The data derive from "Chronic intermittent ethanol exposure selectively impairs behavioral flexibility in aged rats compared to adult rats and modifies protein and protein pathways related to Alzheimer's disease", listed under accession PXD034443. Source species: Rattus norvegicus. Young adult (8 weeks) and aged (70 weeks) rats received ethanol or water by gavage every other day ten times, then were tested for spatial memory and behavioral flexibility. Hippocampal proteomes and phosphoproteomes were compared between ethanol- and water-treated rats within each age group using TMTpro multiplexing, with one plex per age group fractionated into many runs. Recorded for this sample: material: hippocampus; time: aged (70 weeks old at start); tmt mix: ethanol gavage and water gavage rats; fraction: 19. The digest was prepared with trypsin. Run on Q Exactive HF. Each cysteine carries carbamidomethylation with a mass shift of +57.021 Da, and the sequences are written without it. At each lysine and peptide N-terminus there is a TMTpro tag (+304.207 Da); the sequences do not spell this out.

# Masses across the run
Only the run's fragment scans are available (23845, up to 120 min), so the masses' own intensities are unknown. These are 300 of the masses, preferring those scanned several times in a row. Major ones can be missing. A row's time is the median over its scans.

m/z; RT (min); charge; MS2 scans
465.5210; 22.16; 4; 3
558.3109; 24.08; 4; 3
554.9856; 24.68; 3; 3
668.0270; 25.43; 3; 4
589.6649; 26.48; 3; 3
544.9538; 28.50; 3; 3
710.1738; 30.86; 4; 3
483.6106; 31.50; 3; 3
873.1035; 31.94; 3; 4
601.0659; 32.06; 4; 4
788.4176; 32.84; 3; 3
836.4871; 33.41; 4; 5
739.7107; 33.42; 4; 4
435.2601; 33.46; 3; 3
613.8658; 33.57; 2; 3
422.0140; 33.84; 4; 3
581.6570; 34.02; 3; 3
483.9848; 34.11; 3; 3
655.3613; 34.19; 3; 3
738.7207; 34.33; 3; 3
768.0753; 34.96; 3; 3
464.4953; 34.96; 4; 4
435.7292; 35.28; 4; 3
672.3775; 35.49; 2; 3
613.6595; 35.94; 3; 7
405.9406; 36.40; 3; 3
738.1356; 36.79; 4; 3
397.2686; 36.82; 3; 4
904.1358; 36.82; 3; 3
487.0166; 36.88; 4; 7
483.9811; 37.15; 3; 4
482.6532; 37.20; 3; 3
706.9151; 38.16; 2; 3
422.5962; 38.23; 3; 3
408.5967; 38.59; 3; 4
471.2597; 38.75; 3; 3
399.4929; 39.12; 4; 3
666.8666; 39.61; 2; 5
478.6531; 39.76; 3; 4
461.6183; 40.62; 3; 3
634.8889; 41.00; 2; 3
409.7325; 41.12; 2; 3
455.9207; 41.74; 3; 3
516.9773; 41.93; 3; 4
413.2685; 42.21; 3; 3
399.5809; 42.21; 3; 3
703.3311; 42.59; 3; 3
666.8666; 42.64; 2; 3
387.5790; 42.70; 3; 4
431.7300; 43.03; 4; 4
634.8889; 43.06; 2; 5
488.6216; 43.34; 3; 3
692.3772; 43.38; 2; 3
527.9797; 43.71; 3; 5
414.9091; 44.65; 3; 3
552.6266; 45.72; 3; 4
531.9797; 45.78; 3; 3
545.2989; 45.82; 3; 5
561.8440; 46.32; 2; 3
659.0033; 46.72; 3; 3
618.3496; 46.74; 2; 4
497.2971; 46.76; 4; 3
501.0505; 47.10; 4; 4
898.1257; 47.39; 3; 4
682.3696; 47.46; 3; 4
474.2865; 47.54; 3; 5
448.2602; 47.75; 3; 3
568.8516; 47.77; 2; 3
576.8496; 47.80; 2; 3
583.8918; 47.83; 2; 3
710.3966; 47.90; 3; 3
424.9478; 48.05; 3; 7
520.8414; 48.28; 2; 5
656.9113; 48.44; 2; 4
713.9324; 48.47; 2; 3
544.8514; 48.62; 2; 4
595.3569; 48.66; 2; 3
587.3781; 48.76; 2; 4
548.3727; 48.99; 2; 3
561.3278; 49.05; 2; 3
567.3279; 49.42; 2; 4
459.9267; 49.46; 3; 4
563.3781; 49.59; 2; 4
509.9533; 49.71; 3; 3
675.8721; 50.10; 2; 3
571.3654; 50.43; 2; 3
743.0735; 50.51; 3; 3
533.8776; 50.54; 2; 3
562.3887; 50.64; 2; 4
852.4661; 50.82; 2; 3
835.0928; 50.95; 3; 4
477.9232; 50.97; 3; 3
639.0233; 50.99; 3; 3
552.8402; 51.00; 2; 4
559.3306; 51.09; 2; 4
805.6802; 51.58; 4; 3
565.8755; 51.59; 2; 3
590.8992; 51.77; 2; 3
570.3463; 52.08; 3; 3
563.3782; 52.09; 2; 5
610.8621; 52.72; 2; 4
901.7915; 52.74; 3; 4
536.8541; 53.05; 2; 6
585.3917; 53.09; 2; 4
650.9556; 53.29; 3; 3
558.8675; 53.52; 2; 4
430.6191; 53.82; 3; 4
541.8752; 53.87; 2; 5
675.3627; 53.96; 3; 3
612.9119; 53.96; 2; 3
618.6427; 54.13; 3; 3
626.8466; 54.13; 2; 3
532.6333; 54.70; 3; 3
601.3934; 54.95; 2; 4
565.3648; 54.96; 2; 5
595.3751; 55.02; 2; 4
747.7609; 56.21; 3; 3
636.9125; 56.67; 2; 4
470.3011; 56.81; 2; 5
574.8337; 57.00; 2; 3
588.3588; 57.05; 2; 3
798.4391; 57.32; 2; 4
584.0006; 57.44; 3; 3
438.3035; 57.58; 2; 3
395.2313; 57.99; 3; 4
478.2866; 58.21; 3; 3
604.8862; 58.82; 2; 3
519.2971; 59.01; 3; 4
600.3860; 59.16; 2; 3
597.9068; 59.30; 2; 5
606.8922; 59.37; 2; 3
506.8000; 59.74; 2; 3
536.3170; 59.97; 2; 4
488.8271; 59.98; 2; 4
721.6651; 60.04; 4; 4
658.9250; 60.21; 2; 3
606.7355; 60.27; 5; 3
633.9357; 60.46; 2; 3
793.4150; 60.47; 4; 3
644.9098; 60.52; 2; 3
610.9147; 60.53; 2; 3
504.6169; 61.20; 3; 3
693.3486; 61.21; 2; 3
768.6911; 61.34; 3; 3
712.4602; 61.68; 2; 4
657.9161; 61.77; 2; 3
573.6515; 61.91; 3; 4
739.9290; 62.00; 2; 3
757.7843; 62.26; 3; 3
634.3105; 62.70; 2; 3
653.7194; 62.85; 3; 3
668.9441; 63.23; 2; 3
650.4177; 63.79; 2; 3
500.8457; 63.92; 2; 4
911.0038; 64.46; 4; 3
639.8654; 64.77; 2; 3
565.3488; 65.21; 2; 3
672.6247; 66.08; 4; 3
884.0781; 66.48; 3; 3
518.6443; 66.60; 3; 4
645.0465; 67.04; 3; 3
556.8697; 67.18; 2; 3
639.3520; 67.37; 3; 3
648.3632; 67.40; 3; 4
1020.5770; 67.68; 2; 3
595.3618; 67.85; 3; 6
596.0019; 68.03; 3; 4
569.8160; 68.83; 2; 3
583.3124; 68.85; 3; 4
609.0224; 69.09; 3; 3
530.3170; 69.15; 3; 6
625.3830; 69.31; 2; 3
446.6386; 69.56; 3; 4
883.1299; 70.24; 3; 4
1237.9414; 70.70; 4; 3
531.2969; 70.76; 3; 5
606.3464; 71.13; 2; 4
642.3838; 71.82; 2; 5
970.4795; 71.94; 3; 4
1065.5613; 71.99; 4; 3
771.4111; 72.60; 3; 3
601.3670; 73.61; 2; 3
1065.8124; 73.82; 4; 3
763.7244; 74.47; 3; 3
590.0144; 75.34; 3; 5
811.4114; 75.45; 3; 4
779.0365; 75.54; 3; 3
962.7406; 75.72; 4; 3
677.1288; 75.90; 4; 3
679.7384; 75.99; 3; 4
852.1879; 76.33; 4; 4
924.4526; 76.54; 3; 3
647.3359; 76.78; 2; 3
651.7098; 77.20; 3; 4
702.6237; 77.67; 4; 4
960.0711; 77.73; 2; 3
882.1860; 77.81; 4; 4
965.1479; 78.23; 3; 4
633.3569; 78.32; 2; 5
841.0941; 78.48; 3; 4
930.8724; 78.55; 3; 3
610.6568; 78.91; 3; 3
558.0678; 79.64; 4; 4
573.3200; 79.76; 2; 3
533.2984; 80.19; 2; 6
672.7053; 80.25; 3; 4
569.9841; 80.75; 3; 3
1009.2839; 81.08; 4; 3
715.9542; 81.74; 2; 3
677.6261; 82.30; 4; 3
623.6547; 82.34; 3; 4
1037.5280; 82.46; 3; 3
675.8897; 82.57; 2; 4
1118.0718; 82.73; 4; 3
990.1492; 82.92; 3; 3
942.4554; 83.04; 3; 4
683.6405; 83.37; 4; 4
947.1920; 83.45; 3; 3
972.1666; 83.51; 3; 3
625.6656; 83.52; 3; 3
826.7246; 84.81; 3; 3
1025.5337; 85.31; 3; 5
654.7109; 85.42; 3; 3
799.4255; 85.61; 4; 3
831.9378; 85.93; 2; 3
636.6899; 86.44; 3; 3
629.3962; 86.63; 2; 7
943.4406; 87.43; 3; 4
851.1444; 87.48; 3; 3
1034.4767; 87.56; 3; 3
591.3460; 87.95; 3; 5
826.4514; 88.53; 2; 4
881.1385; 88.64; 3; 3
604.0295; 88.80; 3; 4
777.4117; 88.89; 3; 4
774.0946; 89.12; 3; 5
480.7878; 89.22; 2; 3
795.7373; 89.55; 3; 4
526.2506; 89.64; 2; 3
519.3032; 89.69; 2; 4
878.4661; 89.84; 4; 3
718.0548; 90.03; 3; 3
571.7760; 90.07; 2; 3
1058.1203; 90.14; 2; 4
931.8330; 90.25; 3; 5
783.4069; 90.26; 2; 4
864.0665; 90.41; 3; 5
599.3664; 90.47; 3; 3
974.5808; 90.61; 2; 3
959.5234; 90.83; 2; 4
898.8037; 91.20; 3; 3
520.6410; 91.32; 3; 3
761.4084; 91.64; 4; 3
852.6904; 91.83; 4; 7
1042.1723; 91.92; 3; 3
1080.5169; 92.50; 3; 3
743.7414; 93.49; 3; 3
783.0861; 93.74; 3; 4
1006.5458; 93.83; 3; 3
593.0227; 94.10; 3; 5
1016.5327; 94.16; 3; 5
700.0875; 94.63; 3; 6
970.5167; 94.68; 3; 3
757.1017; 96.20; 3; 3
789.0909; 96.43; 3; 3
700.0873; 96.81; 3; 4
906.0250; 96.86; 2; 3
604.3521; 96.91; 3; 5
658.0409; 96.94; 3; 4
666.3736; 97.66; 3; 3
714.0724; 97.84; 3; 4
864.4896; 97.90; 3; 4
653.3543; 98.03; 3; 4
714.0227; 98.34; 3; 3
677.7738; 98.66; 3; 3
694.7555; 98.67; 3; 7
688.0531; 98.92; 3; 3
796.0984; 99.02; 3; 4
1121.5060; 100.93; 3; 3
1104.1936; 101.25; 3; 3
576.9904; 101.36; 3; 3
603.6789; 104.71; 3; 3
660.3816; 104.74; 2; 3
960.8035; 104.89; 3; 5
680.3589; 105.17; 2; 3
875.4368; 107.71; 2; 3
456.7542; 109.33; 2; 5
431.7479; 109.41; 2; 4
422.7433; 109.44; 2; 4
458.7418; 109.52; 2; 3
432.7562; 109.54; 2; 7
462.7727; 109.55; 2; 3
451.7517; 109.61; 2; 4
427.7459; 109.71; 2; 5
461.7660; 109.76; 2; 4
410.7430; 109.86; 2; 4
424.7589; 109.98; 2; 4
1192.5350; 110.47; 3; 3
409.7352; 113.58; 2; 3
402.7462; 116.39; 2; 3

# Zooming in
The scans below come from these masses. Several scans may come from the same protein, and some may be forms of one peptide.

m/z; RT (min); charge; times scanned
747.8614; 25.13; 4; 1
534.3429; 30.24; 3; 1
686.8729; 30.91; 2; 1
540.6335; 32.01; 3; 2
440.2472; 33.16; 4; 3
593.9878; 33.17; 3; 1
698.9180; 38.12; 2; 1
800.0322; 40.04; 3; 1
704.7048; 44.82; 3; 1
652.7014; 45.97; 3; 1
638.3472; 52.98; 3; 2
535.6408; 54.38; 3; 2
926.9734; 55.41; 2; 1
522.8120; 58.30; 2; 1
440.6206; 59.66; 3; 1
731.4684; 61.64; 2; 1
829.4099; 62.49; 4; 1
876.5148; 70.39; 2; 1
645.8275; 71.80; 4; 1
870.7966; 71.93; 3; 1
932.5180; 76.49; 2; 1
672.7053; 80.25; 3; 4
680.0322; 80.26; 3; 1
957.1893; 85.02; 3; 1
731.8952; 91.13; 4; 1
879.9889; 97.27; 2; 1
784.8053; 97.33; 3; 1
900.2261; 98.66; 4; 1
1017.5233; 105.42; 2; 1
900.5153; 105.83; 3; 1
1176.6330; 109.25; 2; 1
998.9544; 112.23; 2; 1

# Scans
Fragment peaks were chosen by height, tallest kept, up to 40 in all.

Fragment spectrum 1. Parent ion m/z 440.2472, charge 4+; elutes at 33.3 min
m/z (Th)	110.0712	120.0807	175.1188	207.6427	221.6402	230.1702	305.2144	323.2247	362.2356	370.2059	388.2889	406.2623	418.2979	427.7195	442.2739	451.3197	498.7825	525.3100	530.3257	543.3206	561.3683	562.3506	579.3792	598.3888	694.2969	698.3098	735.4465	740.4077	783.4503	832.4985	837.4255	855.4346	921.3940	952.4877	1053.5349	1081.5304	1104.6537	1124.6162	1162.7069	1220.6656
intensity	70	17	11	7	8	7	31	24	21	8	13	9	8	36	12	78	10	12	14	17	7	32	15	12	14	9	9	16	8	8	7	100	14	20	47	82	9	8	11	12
Fragment ions: 451.3197 -> y1, 579.3792 -> y2, 370.2059 -> b3(2+), 427.7195 -> b4(2+), 561.3683 -> y2-H2O, 562.3506 -> y2-NH3, 305.2144 -> whole tag
Proposed peptides:
1) RYDDPEVQK | 99%
Source protein: Stress-70 protein, mitochondrial (Hspa9, P48721)

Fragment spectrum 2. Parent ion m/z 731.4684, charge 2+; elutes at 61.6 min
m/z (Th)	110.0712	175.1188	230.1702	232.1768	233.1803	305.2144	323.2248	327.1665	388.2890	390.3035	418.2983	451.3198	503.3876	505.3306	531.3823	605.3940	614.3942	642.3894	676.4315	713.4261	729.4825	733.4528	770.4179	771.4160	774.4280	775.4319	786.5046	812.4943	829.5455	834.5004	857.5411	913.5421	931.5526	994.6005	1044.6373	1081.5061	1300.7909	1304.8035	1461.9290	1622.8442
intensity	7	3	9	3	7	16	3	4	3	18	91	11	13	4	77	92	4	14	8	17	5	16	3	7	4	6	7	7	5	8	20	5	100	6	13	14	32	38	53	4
Fragment ions: 451.3198 -> y1, 605.3940 -> y3, 676.4315 -> y4, 733.4528 -> y5, 834.5004 -> y6, 931.5526 -> y7, 1044.6373 -> y8, 418.2983 -> b1, 531.3823 -> b2, 729.4825 -> b4, 786.5046 -> b5, 857.5411 -> b6, 913.5421 -> y7-H2O, 390.3035 -> a1, 503.3876 -> a2, 829.5455 -> a6, 1461.9290 -> parent, 327.1665 -> int. PTGA, 305.2144 -> whole tag
Proposed peptides:
1) LIPTGAPGK | 99%
Source protein: non-specific serine/threonine protein kinase (Tnik, A0A0G2K490)

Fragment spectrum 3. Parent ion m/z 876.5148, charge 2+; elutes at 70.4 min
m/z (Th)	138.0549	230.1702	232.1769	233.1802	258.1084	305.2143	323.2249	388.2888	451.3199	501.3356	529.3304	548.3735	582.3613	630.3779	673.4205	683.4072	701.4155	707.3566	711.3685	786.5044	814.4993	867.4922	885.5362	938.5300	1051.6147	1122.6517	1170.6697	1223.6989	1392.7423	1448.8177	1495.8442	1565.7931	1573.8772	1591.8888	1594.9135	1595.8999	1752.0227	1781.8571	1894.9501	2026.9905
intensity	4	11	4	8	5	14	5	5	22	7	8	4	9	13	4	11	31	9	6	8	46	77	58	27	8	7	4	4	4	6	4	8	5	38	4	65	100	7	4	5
Fragment ions: 451.3199 -> y1, 582.3613 -> y2, 683.4072 -> y3, 867.4922 -> y5, 938.5300 -> y6, 1051.6147 -> y7, 1122.6517 -> y8, 1223.6989 -> y9, 529.3304 -> b2, 630.3779 -> b3, 701.4155 -> b4, 814.4993 -> b5, 885.5362 -> b6, 1170.6697 -> b9, 501.3356 -> a2, 673.4205 -> a4, 786.5044 -> a5, 1752.0227 -> parent, 305.2143 -> whole tag
Proposed peptides:
1) E(-h2o)ITALAPSTMK | 85%
Source protein: Actin, cytoplasmic 1 (Actb, P60711) (or a close relative)

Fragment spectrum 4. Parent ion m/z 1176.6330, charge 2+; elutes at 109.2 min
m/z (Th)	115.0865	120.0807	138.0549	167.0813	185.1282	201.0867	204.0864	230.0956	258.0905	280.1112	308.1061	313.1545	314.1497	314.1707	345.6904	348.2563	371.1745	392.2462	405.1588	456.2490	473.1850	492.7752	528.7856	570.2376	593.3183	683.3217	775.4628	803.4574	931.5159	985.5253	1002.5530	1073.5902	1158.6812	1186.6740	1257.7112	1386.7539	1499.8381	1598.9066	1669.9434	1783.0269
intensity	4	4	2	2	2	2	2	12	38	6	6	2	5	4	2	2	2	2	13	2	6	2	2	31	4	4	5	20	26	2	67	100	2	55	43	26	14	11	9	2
Fragment ions: 313.1545 -> y2, 473.1850 -> y3, 570.2376 -> y4, 683.3217 -> y5, 392.2462 -> b1, 593.3183 -> b4, 803.4574 -> b6, 931.5159 -> b7, 1002.5530 -> b8, 1073.5902 -> b9, 1186.6740 -> b10, 1257.7112 -> b11, 1386.7539 -> b12, 1499.8381 -> b13, 1598.9066 -> b14, 1669.9434 -> b15, 1783.0269 -> b16, 985.5253 -> b8-NH3, 775.4628 -> a6, 1158.6812 -> a10, 185.1282 -> int. AL, 201.0867 -> int. AE, 230.0956 -> int. PC-CO, 258.0905 -> int. PC, 280.1112 -> int. CF-CO, 308.1061 -> int. CF, 314.1707 -> int. LAE, 371.1745 -> int. LPC, 405.1588 -> int. PCF, 120.0807 -> immonium F
Proposed peptides:
1) SGSGPIQAALAELVALPCFF | 99%
Source protein: Neurocan core protein (Ncan, P55067)

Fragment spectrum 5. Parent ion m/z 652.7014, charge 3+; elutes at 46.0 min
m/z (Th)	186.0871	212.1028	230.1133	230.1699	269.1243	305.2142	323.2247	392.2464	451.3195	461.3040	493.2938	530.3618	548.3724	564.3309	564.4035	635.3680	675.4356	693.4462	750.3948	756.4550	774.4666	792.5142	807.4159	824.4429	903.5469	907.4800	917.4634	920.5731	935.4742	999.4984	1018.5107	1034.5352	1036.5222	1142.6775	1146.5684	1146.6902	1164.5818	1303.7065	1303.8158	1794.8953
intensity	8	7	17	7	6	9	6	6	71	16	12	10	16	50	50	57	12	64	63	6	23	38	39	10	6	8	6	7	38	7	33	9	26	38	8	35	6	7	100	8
Fragment ions: 451.3195 -> y1, 564.4035 -> y2, 693.4462 -> y3, 792.5142 -> y4, 920.5731 -> y5, 392.2464 -> b1, 493.2938 -> b2, 564.3309 -> b3, 635.3680 -> b4, 750.3948 -> b5, 807.4159 -> b6, 935.4742 -> b7, 1036.5222 -> b8, 1164.5818 -> b9, 675.4356 -> y3-H2O, 903.5469 -> y5-NH3, 1303.7065 -> y9-H2O, 917.4634 -> b7-H2O, 1018.5107 -> b8-H2O, 1146.5684 -> b9-H2O, 907.4800 -> a7, 186.0871 -> int. GQ, 212.1028 -> int. QT-H2O, 230.1133 -> int. QT, 305.2142 -> whole tag
Proposed peptides:
1) STAADGQTQVEIK | 99%
Source protein: Stress-70 protein, mitochondrial (Hspa9, P48721)

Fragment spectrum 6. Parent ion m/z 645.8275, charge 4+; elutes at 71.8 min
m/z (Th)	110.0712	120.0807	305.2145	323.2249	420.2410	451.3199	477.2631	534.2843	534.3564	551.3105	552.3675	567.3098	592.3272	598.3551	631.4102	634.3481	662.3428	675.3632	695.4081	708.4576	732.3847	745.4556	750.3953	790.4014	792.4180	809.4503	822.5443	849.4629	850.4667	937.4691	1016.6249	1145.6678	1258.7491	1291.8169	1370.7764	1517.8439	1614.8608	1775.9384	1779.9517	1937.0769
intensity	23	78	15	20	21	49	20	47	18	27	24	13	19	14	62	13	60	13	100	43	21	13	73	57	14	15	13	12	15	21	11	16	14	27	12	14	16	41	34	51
Fragment ions: 451.3199 -> y1, 598.3551 -> y2, 695.4081 -> y3, 809.4503 -> y4, 420.2410 -> b1, 477.2631 -> b2, 534.2843 -> b3, 662.3428 -> b4, 790.4014 -> b5, 937.4691 -> b6, 534.3564 -> y2-CH4SO, 631.4102 -> y3-CH4SO, 745.4556 -> y4-CH4SO, 792.4180 -> y4-NH3, 634.3481 -> a4, 120.0807 -> immonium F, 305.2145 -> whole tag
Proposed peptides:
1) DGGQQFSEEFQTLNPM(ox)K | 99%
Source protein: Maleylacetoacetate isomerase (Gstz1, P57113)

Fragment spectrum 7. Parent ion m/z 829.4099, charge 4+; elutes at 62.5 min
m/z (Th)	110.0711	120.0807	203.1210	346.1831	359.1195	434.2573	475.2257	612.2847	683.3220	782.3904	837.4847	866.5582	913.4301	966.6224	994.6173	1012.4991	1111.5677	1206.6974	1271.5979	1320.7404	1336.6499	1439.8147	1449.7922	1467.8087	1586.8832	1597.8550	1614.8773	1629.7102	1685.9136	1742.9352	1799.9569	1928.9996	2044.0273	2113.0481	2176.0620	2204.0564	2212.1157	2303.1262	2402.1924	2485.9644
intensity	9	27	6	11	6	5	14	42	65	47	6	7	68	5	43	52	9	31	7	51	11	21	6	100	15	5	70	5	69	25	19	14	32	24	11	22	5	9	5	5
Fragment ions: 346.1831 -> y3, 475.2257 -> y4, 612.2847 -> y5, 683.3220 -> y6, 782.3904 -> y7, 913.4301 -> y8, 1012.4991 -> y9, 1111.5677 -> y10, 1271.5979 -> y11, 1629.7102 -> y15, 434.2573 -> b1, 866.5582 -> b2, 994.6173 -> b3, 1206.6974 -> b5, 1320.7404 -> b6, 1467.8087 -> b7, 1614.8773 -> b8, 1685.9136 -> b9, 1742.9352 -> b10, 1799.9569 -> b11, 1928.9996 -> b12, 2044.0273 -> b13, 2204.0564 -> b14, 2303.1262 -> b15, 2402.1924 -> b16, 1449.7922 -> b7-H2O, 1597.8550 -> b8-NH3, 966.6224 -> a3, 1439.8147 -> a7, 1586.8832 -> a8, 2176.0620 -> a14, 359.1195 -> int. GGED, 110.0711 -> immonium H, 120.0807 -> immonium F
Proposed peptides:
1) EKQPDNFFAGGEDCVVMVAHENGR | 99%
Source protein: Neurocan core protein (Ncan, P55067)

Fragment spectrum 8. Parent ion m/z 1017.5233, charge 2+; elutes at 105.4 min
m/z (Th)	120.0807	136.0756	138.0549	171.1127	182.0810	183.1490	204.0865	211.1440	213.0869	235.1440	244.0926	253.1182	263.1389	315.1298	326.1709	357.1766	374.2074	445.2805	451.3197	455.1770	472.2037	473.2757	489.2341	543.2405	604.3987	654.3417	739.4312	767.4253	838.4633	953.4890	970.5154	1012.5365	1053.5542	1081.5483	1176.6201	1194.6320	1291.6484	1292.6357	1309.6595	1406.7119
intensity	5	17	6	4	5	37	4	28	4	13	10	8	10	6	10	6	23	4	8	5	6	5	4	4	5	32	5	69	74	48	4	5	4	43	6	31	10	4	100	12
Fragment ions: 182.0810 -> y1, 253.1182 -> y2, 654.3417 -> b3, 767.4253 -> b4, 838.4633 -> b5, 953.4890 -> b6, 1081.5483 -> b7, 1194.6320 -> b8, 1309.6595 -> b9, 1406.7119 -> b10, 1176.6201 -> b8-H2O, 1291.6484 -> b9-H2O, 1292.6357 -> b9-NH3, 739.4312 -> a4, 1053.5542 -> a7, 171.1127 -> int. VA, 183.1490 -> int. PI-CO, 211.1440 -> int. PI, 213.0869 -> int. DP, 235.1440 -> int. YV-CO, 244.0926 -> int. DQ, 263.1389 -> int. YV, 315.1298 -> int. ADQ, 326.1709 -> int. LDP, 357.1766 -> int. DQL, 374.2074 -> int. PIY, 472.2037 -> int. DQLD, 473.2757 -> int. PIYV, 489.2341 -> int. DPIY, 120.0807 -> immonium F, 136.0756 -> immonium Y
Proposed peptides:
1) DSFLADQLDPIYVAY | 99%
Source protein: Disco-interacting protein 2 homolog B (Dip2b, A0ABK0M0J6)

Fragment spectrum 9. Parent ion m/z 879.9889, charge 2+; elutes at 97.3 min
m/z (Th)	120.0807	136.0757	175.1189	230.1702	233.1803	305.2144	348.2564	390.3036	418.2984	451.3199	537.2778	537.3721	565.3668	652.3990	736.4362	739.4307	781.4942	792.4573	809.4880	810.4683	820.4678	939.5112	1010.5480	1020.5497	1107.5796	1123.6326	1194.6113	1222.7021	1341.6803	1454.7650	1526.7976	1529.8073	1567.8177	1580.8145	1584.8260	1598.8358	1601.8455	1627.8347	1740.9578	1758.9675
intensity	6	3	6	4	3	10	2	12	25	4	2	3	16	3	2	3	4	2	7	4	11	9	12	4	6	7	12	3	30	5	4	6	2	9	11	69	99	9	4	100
Fragment ions: 175.1189 -> y1, 537.2778 -> y4, 820.4678 -> y7, 1020.5497 -> y9, 1107.5796 -> y10, 1194.6113 -> y11, 1341.6803 -> y12, 418.2984 -> b1, 565.3668 -> b2, 652.3990 -> b3, 739.4307 -> b4, 810.4683 -> b5, 939.5112 -> b6, 1010.5480 -> b7, 1123.6326 -> b8, 1222.7021 -> b9, 792.4573 -> b5-H2O, 390.3036 -> a1, 537.3721 -> a2, 1758.9675 -> parent, 120.0807 -> immonium F, 305.2144 -> whole tag
Proposed peptides:
1) IFSSAEALVQSFR | 99%
Source protein: Ubiquitin-protein ligase E3A (Ube3a, A0ABK0L068)

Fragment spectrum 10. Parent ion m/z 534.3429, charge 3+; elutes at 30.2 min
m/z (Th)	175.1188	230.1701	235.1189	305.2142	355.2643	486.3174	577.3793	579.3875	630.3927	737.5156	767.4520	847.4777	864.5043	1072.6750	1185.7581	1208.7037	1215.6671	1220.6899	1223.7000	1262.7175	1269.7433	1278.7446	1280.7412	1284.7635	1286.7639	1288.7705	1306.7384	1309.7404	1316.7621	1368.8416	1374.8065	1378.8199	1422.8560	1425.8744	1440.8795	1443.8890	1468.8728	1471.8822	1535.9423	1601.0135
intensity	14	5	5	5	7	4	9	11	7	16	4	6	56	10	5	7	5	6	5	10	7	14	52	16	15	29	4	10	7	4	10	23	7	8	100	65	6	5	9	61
Fragment ions: 175.1188 -> y1, 630.3927 -> y5, 767.4520 -> y6, 864.5043 -> y7, 737.5156 -> b1, 486.3174 -> b3(2+), 1072.6750 -> b4, 1185.7581 -> b5, 847.4777 -> y7-NH3, 1601.0135 -> parent, 305.2142 -> whole tag
Proposed peptides:
1) KPHTLLQR | 99%
Source protein: GMP synthase [glutamine-hydrolyzing] (Gmps, Q4V7C6)

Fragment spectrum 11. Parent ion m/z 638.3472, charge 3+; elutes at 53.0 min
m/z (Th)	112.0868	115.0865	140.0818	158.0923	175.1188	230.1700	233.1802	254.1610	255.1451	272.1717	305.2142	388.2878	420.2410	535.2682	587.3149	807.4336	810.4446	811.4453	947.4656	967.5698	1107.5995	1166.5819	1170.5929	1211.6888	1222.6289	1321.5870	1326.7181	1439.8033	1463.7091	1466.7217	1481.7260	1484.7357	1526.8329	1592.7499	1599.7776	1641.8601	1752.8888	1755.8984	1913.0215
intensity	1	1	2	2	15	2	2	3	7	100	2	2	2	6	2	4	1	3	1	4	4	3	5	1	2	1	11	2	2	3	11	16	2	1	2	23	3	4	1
Fragment ions: 175.1188 -> y1, 272.1717 -> y2, 587.3149 -> y5, 420.2410 -> b1, 535.2682 -> b2, 967.5698 -> b3, 1211.6888 -> b5, 1326.7181 -> b6, 1439.8033 -> b7, 1526.8329 -> b8, 1641.8601 -> b9, 158.0923 -> y1-NH3, 254.1610 -> y2-H2O, 255.1451 -> y2-NH3, 1913.0215 -> parent, 112.0868 -> immonium R-NH3, 305.2142 -> whole tag
Proposed peptides:
1) DDKPFDLSDPR | 99%
Source protein: Neural cell adhesion molecule L1-like protein (Chl1, M0RC17)

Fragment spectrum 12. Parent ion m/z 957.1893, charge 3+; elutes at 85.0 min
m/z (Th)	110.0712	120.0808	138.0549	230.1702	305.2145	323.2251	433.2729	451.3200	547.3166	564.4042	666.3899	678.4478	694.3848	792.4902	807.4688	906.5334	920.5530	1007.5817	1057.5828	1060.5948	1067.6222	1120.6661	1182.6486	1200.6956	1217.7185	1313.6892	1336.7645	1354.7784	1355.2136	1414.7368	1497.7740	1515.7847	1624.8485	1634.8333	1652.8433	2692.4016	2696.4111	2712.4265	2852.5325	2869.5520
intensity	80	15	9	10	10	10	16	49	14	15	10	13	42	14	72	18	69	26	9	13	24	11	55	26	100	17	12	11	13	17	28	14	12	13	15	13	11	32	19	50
Fragment ions: 451.3200 -> y1, 564.4042 -> y2, 678.4478 -> y3, 792.4902 -> y4, 906.5334 -> y5, 1007.5817 -> y6, 1120.6661 -> y7, 1217.7185 -> y8, 1354.7784 -> y9, 433.2729 -> b1, 547.3166 -> b2, 694.3848 -> b3, 807.4688 -> b4, 920.5530 -> b5, 1067.6222 -> b6, 1182.6486 -> b7, 1313.6892 -> b8, 1414.7368 -> b9, 1515.7847 -> b10, 1652.8433 -> b11, 1200.6956 -> y8-NH3, 1336.7645 -> y9-H2O, 1497.7740 -> b10-H2O, 1634.8333 -> b11-H2O, 666.3899 -> a3, 1624.8485 -> a11, 2869.5520 -> parent, 110.0712 -> immonium H, 120.0808 -> immonium F, 305.2145 -> whole tag
Proposed peptides:
1) QNFLLFDMTTHPLTNNNIK | 99%
Source protein: Golgi phosphoprotein 3 (Golph3, Q9ERE4)

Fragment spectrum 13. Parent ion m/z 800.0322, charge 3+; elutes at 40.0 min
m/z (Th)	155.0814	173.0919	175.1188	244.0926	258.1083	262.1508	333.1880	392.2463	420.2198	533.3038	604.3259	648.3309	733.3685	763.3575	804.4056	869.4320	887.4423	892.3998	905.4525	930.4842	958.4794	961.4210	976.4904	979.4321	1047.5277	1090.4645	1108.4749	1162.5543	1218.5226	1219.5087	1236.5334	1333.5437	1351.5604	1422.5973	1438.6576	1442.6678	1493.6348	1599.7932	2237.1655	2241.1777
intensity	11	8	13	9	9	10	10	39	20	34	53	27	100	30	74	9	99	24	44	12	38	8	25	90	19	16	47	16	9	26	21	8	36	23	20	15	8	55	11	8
Fragment ions: 175.1188 -> y1, 262.1508 -> y2, 333.1880 -> y3, 420.2198 -> y4, 533.3038 -> y5, 648.3309 -> y6, 763.3575 -> y7, 892.3998 -> y8, 979.4321 -> y9, 1108.4749 -> y10, 1236.5334 -> y11, 1351.5604 -> y12, 1422.5973 -> y13, 1493.6348 -> y14, 392.2463 -> b1, 604.3259 -> b3, 733.3685 -> b4, 804.4056 -> b5, 905.4525 -> b6, 976.4904 -> b7, 1047.5277 -> b8, 1162.5543 -> b9, 961.4210 -> y9-H2O, 1090.4645 -> y10-H2O, 1218.5226 -> y11-H2O, 1219.5087 -> y11-NH3, 1333.5437 -> y12-H2O, 887.4423 -> b6-H2O, 958.4794 -> b7-H2O, 155.0814 -> int. AT-H2O, 173.0919 -> int. AT, 244.0926 -> int. DQ, 258.1083 -> int. QE
Proposed peptides:
1) SPDEATAADQESEDDLSASR | 99%
Source protein: FERM, ARHGEF and pleckstrin domain-containing protein 1 (Farp1, F1LYQ8)

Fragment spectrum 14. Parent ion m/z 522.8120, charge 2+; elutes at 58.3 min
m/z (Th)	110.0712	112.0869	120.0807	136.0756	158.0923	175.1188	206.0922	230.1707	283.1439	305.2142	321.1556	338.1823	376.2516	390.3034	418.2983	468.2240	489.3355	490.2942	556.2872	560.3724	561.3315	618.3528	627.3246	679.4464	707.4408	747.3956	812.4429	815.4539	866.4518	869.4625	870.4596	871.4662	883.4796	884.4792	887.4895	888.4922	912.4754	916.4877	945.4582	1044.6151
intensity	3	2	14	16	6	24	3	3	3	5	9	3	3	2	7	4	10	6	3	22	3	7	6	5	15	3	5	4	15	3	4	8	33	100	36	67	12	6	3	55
Fragment ions: no ion series assigned
Proposed peptides: no reliable match

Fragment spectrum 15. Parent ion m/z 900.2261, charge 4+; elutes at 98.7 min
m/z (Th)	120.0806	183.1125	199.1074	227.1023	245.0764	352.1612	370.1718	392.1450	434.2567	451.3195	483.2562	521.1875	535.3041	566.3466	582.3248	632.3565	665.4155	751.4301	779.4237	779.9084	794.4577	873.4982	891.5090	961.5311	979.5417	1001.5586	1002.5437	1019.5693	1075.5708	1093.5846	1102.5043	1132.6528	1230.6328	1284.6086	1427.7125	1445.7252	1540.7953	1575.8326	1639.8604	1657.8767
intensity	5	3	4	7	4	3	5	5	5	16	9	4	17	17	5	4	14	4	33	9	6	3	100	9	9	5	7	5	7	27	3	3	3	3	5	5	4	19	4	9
Fragment ions: 451.3195 -> y1, 566.3466 -> y2, 665.4155 -> y3, 794.4577 -> y4, 891.5090 -> y5, 1019.5693 -> y6, 1132.6528 -> y7, 434.2567 -> b1, 535.3041 -> b2, 632.3565 -> b3, 779.4237 -> b4, 979.5417 -> b6, 1093.5846 -> b7, 1575.8326 -> b12, 873.4982 -> y5-H2O, 1001.5586 -> y6-H2O, 1002.5437 -> y6-NH3, 961.5311 -> b6-H2O, 1075.5708 -> b7-H2O, 1230.6328 -> b9-NH3, 1445.7252 -> b11-NH3, 1657.8767 -> b13-NH3, 751.4301 -> a4, 199.1074 -> int. TP, 227.1023 -> int. PE, 245.0764 -> int. ED, 370.1718 -> int. NPGT, 392.1450 -> int. FED, 483.2562 -> int. PGTNL, 521.1875 -> int. FEDE, 582.3248 -> int. PGTNLV, 120.0806 -> immonium F
Proposed peptides:
1) ETPFLSNPGTNLVFEDEVTALQPEVDK | 99%
Source protein: 5'-nucleotidase (Nt5e, P21588)

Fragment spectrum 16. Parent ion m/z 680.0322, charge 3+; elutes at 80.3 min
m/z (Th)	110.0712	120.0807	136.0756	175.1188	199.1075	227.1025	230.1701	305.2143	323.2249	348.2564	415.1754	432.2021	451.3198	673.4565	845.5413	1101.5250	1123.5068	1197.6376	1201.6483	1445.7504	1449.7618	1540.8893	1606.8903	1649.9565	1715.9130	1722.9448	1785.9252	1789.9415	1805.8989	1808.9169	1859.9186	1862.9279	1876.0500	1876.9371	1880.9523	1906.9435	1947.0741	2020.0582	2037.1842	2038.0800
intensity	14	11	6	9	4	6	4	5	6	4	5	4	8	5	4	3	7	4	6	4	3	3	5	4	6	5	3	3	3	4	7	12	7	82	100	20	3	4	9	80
Fragment ions: 175.1188 -> y1, 432.2021 -> y3, 1101.5250 -> y9, 673.4565 -> b4, 1606.8903 -> b12, 415.1754 -> y3-NH3, 348.2564 -> a1, 2038.0800 -> parent, 110.0712 -> immonium H, 120.0807 -> immonium F, 305.2143 -> whole tag
Proposed peptides:
1) ALLALEAFQVSHPCR + a sodium ion in place of a proton (+21.982 Da) (site open) | 30%
Source protein: Maleylacetoacetate isomerase (Gstz1, P57113), if the peptide is right

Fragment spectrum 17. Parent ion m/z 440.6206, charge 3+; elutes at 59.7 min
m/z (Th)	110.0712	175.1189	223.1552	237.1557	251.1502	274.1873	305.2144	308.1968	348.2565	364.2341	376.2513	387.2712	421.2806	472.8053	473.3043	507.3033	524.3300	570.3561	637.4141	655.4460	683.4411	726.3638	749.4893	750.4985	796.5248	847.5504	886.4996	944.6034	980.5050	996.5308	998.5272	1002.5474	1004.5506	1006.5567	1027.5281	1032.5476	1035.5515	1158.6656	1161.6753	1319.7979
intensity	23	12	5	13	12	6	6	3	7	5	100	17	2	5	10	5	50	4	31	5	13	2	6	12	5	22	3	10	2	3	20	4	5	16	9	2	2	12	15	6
Fragment ions: 175.1189 -> y1, 274.1873 -> y2, 387.2712 -> y3, 524.3300 -> y4, 637.4141 -> y5, 750.4985 -> y6, 847.5504 -> y7, 944.6034 -> y8, 472.8053 -> y8(2+), 376.2513 -> b1, 473.3043 -> b2, 570.3561 -> b3, 683.4411 -> b4, 796.5248 -> b5, 507.3033 -> y4-NH3, 348.2565 -> a1, 655.4460 -> a4, 223.1552 -> int. LH-CO, 251.1502 -> int. LH, 308.1968 -> int. PPL, 364.2341 -> int. LLH, 421.2806 -> int. PPLL, 110.0712 -> immonium H, 305.2144 -> whole tag
Proposed peptides:
1) APPLLHLVR | 99%
Source protein: Tyrosine-protein phosphatase non-receptor type 5 (Ptpn5, P35234)

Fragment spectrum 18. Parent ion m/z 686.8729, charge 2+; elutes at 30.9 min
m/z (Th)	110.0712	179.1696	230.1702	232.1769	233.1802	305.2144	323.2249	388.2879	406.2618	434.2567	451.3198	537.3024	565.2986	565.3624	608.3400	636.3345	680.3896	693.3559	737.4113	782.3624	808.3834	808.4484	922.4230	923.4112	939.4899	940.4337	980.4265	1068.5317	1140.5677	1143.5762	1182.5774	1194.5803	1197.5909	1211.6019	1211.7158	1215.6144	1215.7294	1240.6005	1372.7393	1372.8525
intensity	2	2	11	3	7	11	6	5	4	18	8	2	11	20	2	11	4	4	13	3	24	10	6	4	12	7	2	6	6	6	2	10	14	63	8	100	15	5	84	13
Fragment ions: 451.3198 -> y1, 565.3624 -> y2, 680.3896 -> y3, 737.4113 -> y4, 808.4484 -> y5, 939.4899 -> y6, 434.2567 -> b1, 565.2986 -> b2, 636.3345 -> b3, 693.3559 -> b4, 808.3834 -> b5, 922.4230 -> b6, 406.2618 -> a1, 537.3024 -> a2, 608.3400 -> a3, 1372.7393 -> parent, 305.2144 -> whole tag
Proposed peptides:
1) EMAGDNK | 99%
Source protein: Stress-70 protein, mitochondrial (Hspa9, P48721)

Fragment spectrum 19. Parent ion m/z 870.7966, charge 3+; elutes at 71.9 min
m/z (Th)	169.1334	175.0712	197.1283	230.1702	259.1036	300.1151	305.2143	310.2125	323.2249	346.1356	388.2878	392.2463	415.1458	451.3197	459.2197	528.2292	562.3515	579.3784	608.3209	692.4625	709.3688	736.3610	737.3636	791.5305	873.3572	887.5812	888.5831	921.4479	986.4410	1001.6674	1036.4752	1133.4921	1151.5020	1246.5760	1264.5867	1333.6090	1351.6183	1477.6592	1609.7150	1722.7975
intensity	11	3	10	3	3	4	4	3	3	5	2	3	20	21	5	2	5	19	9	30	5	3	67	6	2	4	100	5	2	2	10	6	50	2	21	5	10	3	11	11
Fragment ions: 451.3197 -> y1, 579.3784 -> y2, 692.4625 -> y3, 791.5305 -> y4, 888.5831 -> y5, 1001.6674 -> y6, 392.2463 -> b1, 608.3209 -> b3, 737.3636 -> b4, 921.4479 -> b6, 1036.4752 -> b7, 1151.5020 -> b8, 1264.5867 -> b9, 1351.6183 -> b10, 1609.7150 -> b13, 1722.7975 -> b14, 562.3515 -> y2-NH3, 1133.4921 -> b8-H2O, 1246.5760 -> b9-H2O, 1333.6090 -> b10-H2O, 1477.6592 -> b12-H2O, 709.3688 -> a4, 169.1334 -> int. PV-CO, 175.0712 -> int. SS, 197.1283 -> int. PV, 259.1036 -> int. SGN, 310.2125 -> int. IPV, 346.1356 -> int. SSGN, 415.1458 -> int. PSDD, 528.2292 -> int. PSDDI, 305.2143 -> whole tag
Proposed peptides:
1) SSEEPSDDISSGNIPVLQK | 99%
Source protein: E3 ubiquitin-protein ligase MIB1 (Mib1, D3ZUV2)

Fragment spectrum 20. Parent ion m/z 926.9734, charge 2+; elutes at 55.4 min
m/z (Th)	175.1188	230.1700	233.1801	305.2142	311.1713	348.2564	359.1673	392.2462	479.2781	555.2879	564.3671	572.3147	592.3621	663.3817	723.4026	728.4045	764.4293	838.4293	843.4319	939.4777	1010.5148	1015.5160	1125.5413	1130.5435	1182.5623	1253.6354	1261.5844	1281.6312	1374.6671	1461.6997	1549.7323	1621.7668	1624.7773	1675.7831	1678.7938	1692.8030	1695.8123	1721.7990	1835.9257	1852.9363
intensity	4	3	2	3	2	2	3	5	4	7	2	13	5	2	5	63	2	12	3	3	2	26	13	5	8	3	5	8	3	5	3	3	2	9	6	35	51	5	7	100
Fragment ions: 175.1188 -> y1, 572.3147 -> y5, 728.4045 -> y7, 843.4319 -> y8, 1015.5160 -> y10, 1130.5435 -> y11, 1261.5844 -> y12, 1374.6671 -> y13, 1461.6997 -> y14, 392.2462 -> b1, 479.2781 -> b2, 592.3621 -> b3, 723.4026 -> b4, 838.4293 -> b5, 939.4777 -> b6, 1010.5148 -> b7, 1125.5413 -> b8, 1182.5623 -> b9, 1281.6312 -> b10, 359.1673 -> y3-NH3, 555.2879 -> y5-NH3, 564.3671 -> a3, 1253.6354 -> a10, 1852.9363 -> parent, 311.1713 -> int. PVN, 305.2142 -> whole tag
Proposed peptides:
1) SSLMDTADGVPVNSR | 99%
Source protein: Disco-interacting protein 2 homolog B (Dip2b, A0ABK0M0J6)

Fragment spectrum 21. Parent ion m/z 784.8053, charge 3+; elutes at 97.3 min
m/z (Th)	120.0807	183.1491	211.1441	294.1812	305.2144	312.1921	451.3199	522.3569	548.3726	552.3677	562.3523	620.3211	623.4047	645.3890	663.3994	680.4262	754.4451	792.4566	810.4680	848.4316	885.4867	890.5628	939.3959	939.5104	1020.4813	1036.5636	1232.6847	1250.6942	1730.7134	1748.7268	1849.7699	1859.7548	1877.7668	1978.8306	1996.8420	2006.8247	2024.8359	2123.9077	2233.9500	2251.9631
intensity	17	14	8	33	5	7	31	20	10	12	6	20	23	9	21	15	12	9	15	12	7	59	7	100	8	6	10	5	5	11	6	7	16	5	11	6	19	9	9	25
Fragment ions: 451.3199 -> y1, 552.3677 -> y2, 680.4262 -> y3, 890.5628 -> y5, 562.3523 -> b3, 663.3994 -> b4, 810.4680 -> b5, 939.5104 -> b6, 1036.5636 -> b7, 1250.6942 -> b9, 645.3890 -> b4-H2O, 792.4566 -> b5-H2O, 1232.6847 -> b9-H2O, 183.1491 -> int. PL-CO, 211.1441 -> int. PL, 294.1812 -> int. PLT-H2O, 312.1921 -> int. PLT, 120.0807 -> immonium F, 305.2144 -> whole tag
Proposed peptides:
1) GSLTFEPLTLVPIQTK | 99%
Source protein: Xaa-Pro aminopeptidase 1 (Xpnpep1, O54975)

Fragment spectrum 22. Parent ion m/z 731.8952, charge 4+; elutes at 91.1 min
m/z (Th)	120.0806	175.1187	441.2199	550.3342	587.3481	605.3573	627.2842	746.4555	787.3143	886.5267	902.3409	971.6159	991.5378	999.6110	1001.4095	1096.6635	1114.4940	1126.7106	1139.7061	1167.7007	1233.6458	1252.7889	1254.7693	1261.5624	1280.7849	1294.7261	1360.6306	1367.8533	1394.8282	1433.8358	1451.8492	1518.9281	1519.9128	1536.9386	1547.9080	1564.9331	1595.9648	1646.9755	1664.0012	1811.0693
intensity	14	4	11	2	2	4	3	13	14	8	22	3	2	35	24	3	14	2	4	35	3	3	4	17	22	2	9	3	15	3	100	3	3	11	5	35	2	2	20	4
Fragment ions: 175.1187 -> y1, 550.3342 -> y4, 746.4555 -> y6, 1233.6458 -> y11, 605.3573 -> b4, 991.5378 -> b8, 587.3481 -> b4-H2O
Proposed peptides:
1) AAASLGDTLSEQQLGDSDIPVIVYR with an M+2 precursor | 85%
Source protein: Arf-GAP with Rho-GAP domain, ANK repeat and PH domain-containing protein 1 (Arap1, A0A8I6AQA1)

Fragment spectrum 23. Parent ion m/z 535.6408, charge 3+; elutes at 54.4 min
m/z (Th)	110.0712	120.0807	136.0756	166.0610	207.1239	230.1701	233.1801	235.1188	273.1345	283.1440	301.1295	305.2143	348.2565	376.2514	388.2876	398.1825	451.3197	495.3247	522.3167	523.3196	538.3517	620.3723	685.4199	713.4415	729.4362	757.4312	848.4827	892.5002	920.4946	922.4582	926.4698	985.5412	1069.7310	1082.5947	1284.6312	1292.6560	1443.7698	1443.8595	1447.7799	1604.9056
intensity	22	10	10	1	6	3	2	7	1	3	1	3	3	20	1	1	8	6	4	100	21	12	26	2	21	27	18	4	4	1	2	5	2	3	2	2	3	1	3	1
Fragment ions: 451.3197 -> y1, 538.3517 -> y2, 685.4199 -> y3, 848.4827 -> y4, 985.5412 -> y5, 1082.5947 -> y6, 376.2514 -> b1, 523.3196 -> b2, 620.3723 -> b3, 757.4312 -> b4, 920.4946 -> b5, 348.2565 -> a1, 495.3247 -> a2, 729.4362 -> a4, 892.5002 -> a5, 1604.9056 -> parent, 207.1239 -> int. PH-CO, 235.1188 -> int. PH, 273.1345 -> int. HY-CO, 301.1295 -> int. HY, 398.1825 -> int. PHY, 110.0712 -> immonium H, 120.0807 -> immonium F, 136.0756 -> immonium Y, 305.2143 -> whole tag
Proposed peptides:
1) AFPHYFSK | 99%
Source protein: Cytochrome b-c1 complex subunit 8 (Uqcrq, Q7TQ16)

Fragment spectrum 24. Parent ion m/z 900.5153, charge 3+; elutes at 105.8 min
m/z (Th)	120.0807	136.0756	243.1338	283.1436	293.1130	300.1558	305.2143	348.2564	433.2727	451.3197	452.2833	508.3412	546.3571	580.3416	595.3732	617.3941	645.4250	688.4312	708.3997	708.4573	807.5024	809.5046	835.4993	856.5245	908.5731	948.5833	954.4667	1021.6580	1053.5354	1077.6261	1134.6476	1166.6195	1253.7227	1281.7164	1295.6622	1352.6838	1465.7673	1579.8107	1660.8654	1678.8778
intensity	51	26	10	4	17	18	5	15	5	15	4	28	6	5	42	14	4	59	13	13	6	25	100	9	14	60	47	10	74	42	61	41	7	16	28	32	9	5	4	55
Fragment ions: 451.3197 -> y1, 508.3412 -> y2, 595.3732 -> y3, 708.4573 -> y4, 809.5046 -> y5, 908.5731 -> y6, 1021.6580 -> y7, 452.2833 -> b1, 580.3416 -> b2, 708.3997 -> b3, 954.4667 -> b5, 1053.5354 -> b6, 1166.6195 -> b7, 1295.6622 -> b8, 1352.6838 -> b9, 1465.7673 -> b10, 1579.8107 -> b11, 1678.8778 -> b12, 1660.8654 -> b12-H2O, 243.1338 -> int. LE, 300.1558 -> int. LEG, 120.0807 -> immonium F, 305.2143 -> whole tag
Proposed peptides:
1) FQQMDVLEGLNVLVTISGK | 99%
Source protein: non-specific serine/threonine protein kinase (Tnik, A0A0G2K490)

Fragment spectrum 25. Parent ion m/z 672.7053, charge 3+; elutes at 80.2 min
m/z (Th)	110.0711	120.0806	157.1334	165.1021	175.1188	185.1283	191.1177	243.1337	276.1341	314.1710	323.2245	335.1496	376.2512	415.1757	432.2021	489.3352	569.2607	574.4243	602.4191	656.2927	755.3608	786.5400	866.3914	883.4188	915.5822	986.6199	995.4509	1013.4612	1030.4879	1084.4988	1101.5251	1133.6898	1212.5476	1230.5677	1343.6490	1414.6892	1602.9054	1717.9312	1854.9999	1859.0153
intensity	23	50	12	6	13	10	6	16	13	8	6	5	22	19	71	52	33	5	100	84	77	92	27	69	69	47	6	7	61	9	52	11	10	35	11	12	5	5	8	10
Fragment ions: 175.1188 -> y1, 335.1496 -> y2, 432.2021 -> y3, 569.2607 -> y4, 656.2927 -> y5, 755.3608 -> y6, 883.4188 -> y7, 1030.4879 -> y8, 1101.5251 -> y9, 1230.5677 -> y10, 1343.6490 -> y11, 1414.6892 -> y12, 376.2512 -> b1, 489.3352 -> b2, 602.4191 -> b3, 786.5400 -> b5, 915.5822 -> b6, 986.6199 -> b7, 1133.6898 -> b8, 415.1757 -> y3-NH3, 866.3914 -> y7-NH3, 1013.4612 -> y8-NH3, 1084.4988 -> y9-NH3, 1212.5476 -> y10-H2O, 574.4243 -> a3, 157.1334 -> int. LA-CO, 185.1283 -> int. LA, 243.1337 -> int. LE, 276.1341 -> int. FQ, 314.1710 -> int. ALE, 110.0711 -> immonium H, 120.0806 -> immonium F
Proposed peptides:
1) ALLALEAFQVSHPCR | 99%
Source protein: Maleylacetoacetate isomerase (Gstz1, P57113)

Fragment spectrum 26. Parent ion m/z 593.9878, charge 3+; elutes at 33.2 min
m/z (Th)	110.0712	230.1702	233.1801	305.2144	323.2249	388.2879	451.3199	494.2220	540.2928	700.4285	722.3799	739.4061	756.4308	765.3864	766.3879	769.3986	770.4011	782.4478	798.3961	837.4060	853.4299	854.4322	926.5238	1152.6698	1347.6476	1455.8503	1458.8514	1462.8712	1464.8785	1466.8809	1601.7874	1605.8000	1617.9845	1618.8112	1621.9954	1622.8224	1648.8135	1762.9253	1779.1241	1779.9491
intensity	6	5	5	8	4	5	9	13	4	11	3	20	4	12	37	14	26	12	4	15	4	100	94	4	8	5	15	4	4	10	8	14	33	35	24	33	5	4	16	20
Fragment ions: 451.3199 -> y1, 926.5238 -> y5, 739.4061 -> b3, 854.4322 -> b4, 722.3799 -> b3-NH3, 837.4060 -> b4-NH3, 1779.9491 -> parent, 305.2144 -> whole tag
Proposed peptides:
1) RYDDPEVQK plus a sodium ion in place of a proton (+21.982 Da), site not determined | 25%
Source protein: Stress-70 protein, mitochondrial (Hspa9, P48721), if the peptide is right

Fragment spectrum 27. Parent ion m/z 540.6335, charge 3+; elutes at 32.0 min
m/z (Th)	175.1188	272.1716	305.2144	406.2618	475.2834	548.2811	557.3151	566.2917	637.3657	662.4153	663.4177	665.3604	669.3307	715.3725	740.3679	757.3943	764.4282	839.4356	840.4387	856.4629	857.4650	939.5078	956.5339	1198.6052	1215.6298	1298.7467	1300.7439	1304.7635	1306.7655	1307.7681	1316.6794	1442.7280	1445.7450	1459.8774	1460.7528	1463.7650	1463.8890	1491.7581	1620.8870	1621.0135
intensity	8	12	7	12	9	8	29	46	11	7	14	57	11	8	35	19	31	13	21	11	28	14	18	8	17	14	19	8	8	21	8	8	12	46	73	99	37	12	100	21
Fragment ions: 175.1188 -> y1, 272.1716 -> y2, 557.3151 -> y4, 757.3943 -> y6, 856.4629 -> y7, 406.2618 -> b1, 566.2917 -> b2, 665.3604 -> b3, 764.4282 -> b4, 669.3307 -> y5-NH3, 740.3679 -> y6-NH3, 839.4356 -> y7-NH3, 548.2811 -> b2-H2O, 637.3657 -> a3, 305.2144 -> whole tag
Proposed peptides:
1) TCVVVAEERPR | 99%
Source protein: Disco-interacting protein 2 homolog B (Dip2b, A0ABK0M0J6)

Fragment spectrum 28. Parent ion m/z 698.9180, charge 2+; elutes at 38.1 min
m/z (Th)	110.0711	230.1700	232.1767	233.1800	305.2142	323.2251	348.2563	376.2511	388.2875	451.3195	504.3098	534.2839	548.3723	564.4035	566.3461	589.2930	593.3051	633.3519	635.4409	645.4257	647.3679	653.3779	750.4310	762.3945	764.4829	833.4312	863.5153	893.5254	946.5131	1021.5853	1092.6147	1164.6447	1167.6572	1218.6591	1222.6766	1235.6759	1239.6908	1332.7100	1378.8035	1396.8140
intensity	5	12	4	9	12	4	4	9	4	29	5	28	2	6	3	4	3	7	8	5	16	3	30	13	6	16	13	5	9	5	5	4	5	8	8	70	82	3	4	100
Fragment ions: 451.3195 -> y1, 564.4035 -> y2, 635.4409 -> y3, 764.4829 -> y4, 893.5254 -> y5, 1021.5853 -> y6, 376.2511 -> b1, 504.3098 -> b2, 633.3519 -> b3, 762.3945 -> b4, 833.4312 -> b5, 946.5131 -> b6, 348.2563 -> a1, 305.2142 -> whole tag
Proposed peptides:
1) AQEEALK | 99%
Source protein: Intercellular adhesion molecule 1 (Icam1, Q00238)
Looks chimeric with: GGDLPSDK (2+, m/z 698.90): 534.2839 -> b3, 566.3461 -> y2, 647.3679 -> b4, 653.3779 -> y3, 750.4310 -> y4, 863.5153 -> y5

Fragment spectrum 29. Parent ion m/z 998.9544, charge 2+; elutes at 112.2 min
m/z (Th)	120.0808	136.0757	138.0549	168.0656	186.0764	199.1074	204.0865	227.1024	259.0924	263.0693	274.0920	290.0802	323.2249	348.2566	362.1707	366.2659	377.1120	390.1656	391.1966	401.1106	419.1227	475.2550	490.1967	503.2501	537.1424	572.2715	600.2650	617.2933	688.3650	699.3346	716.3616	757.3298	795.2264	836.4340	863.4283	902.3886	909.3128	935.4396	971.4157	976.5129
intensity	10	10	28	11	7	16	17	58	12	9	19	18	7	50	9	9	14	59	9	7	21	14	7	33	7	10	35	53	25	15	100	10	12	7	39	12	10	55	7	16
Fragment ions: no ion series assigned
Proposed peptides: none found

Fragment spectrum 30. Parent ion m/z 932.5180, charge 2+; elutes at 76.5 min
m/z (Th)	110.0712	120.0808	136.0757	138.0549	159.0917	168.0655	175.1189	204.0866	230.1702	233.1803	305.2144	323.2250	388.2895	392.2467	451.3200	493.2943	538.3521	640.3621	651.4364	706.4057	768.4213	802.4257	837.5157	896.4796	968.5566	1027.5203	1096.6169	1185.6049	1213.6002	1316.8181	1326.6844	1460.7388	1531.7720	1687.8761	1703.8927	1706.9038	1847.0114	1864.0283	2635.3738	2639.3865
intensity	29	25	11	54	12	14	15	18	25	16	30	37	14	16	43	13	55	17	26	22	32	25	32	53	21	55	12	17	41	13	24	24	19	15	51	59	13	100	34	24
Fragment ions: 451.3200 -> y1, 538.3521 -> y2, 651.4364 -> y3, 837.5157 -> y4, 968.5566 -> y5, 1096.6169 -> y6, 392.2467 -> b1, 493.2943 -> b2, 640.3621 -> b3, 768.4213 -> b4, 896.4796 -> b5, 1027.5203 -> b6, 1213.6002 -> b7, 1326.6844 -> b8, 1185.6049 -> a7, 1864.0283 -> parent, 120.0808 -> immonium F, 159.0917 -> immonium W, 305.2144 -> whole tag
Proposed peptides:
1) STFQQMWISK | 99%
Source protein: Actin, cytoplasmic 1 (Actb, P60711) (or a close relative)

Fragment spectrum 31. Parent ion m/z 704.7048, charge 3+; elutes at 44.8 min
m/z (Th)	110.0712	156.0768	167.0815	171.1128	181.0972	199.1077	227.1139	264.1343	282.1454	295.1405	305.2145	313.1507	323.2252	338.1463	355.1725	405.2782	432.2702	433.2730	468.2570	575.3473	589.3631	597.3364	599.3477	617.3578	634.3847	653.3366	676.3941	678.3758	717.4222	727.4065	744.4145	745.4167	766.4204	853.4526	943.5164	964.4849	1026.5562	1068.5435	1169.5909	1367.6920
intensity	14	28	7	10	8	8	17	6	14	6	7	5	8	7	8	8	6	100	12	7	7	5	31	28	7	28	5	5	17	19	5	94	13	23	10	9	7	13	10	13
Fragment ions: 156.0768 -> y1, 227.1139 -> y2, 355.1725 -> y3, 468.2570 -> y4, 653.3366 -> y6, 766.4204 -> y7, 853.4526 -> y8, 1068.5435 -> y10, 1169.5909 -> y11, 1367.6920 -> y13, 433.2730 -> b1, 617.3578 -> b3, 745.4167 -> b4, 943.5164 -> b6, 338.1463 -> y3-NH3, 964.4849 -> y9-NH3, 599.3477 -> b3-H2O, 727.4065 -> b4-H2O, 1026.5562 -> b7-H2O, 405.2782 -> a1, 589.3631 -> a3, 717.4222 -> a4, 171.1128 -> int. LG, 181.0972 -> int. PT-H2O, 199.1077 -> int. PT, 295.1405 -> int. PSQ-H2O, 313.1507 -> int. PSQ, 110.0712 -> immonium H, 305.2145 -> whole tag
Proposed peptides:
1) QPSQPTTSQSLGQLQAH | 99%
Source protein: Isoform 2 of Synaptotagmin-7 (Syt7, Q62747-2) (or a close relative)

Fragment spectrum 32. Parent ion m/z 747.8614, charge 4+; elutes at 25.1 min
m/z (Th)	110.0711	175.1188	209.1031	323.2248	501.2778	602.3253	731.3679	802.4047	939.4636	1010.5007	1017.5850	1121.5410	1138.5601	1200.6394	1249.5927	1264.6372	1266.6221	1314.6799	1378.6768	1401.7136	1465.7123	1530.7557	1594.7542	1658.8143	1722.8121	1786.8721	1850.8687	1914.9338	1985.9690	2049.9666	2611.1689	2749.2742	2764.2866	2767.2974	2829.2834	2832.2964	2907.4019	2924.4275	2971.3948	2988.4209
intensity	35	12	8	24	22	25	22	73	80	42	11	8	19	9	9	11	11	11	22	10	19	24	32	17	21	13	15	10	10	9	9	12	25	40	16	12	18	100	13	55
Fragment ions: no ion series assigned
Proposed peptides: not identified

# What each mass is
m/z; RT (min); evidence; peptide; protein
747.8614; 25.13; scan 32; unassigned; -
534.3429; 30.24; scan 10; KPHTLLQR; Gmps
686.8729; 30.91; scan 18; EMAGDNK; Hspa9
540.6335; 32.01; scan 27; TCVVVAEERPR; Dip2b
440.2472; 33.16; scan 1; RYDDPEVQK; Hspa9
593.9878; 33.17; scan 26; RYDDPEVQK plus a sodium ion in place of a proton (+21.982 Da), site not determined (only a guess); Hspa9, if the peptide is right
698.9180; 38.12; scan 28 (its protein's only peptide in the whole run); AQEEALK; Icam1 (rests on one peptide)
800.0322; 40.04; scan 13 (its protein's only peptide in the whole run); SPDEATAADQESEDDLSASR; Farp1 (rests on one peptide)
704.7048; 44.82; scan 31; QPSQPTTSQSLGQLQAH; Syt7 (or a close relative)
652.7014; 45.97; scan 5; STAADGQTQVEIK; Hspa9
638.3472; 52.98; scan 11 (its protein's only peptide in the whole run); DDKPFDLSDPR; Chl1 (rests on one peptide)
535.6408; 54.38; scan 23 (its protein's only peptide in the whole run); AFPHYFSK; Uqcrq (rests on one peptide)
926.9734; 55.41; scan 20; SSLMDTADGVPVNSR; Dip2b
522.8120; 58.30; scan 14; unassigned; -
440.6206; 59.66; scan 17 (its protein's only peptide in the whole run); APPLLHLVR; Ptpn5 (rests on one peptide)
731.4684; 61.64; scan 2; LIPTGAPGK; Tnik
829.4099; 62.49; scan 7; EKQPDNFFAGGEDCVVMVAHENGR; Ncan
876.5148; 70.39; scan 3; E(-h2o)ITALAPSTMK; Actb (or a close relative)
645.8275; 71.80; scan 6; DGGQQFSEEFQTLNPM(ox)K; Gstz1
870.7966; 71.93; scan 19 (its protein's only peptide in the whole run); SSEEPSDDISSGNIPVLQK; Mib1 (rests on one peptide)
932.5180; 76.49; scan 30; STFQQMWISK; Actb (or a close relative)
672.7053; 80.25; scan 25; ALLALEAFQVSHPCR; Gstz1
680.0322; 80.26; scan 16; ALLALEAFQVSHPCR with a sodium ion in place of a proton (+21.982 Da) (unlocalised) (only a guess); Gstz1, if the peptide is right
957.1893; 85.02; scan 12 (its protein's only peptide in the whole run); QNFLLFDMTTHPLTNNNIK; Golph3 (rests on one peptide)
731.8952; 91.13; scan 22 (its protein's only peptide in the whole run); AAASLGDTLSEQQLGDSDIPVIVYR with an M+2 precursor; Arap1 (rests on one peptide)
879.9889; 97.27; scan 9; IFSSAEALVQSFR; Ube3a
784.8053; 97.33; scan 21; GSLTFEPLTLVPIQTK; Xpnpep1
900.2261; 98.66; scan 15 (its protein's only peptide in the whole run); ETPFLSNPGTNLVFEDEVTALQPEVDK; Nt5e (rests on one peptide)
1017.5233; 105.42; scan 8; DSFLADQLDPIYVAY; Dip2b
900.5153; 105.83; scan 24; FQQMDVLEGLNVLVTISGK; Tnik
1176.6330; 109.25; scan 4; SGSGPIQAALAELVALPCFF; Ncan
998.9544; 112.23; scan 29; unassigned; -

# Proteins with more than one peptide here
- Scans 1, 5 and 18: 3 peptides of Stress-70 protein, mitochondrial (Hspa9, P48721). These scans cover residues 127-135, 473-485 and 492-498 of its 679 residues. Scan 26 may belong here too.
- Scans 2 and 24: 2 peptides of non-specific serine/threonine protein kinase (Tnik, A0A0G2K490). These scans cover residues 863-871 and 1088-1106 of its 1360 residues.
- Scans 3 and 30: 2 peptides of Actin, cytoplasmic 1 (Actb, P60711). These scans cover residues 316-326 and 350-359 of its 375 residues. Each could also come from a close relative.
- Scans 4 and 7: 2 peptides of Neurocan core protein (Ncan, P55067). These scans cover residues 41-60 and 1112-1135 of its 1257 residues.
- Scans 6 and 25: 2 peptides of Maleylacetoacetate isomerase (Gstz1, P57113). These scans cover residues 41-57 and 192-206 of its 216 residues. Scan 16 may belong here too.
- Scans 8, 20 and 27: 3 peptides of Disco-interacting protein 2 homolog B (Dip2b, A0ABK0M0J6). These scans cover residues 255-269, 1323-1333 and 1602-1616 of its 1618 residues.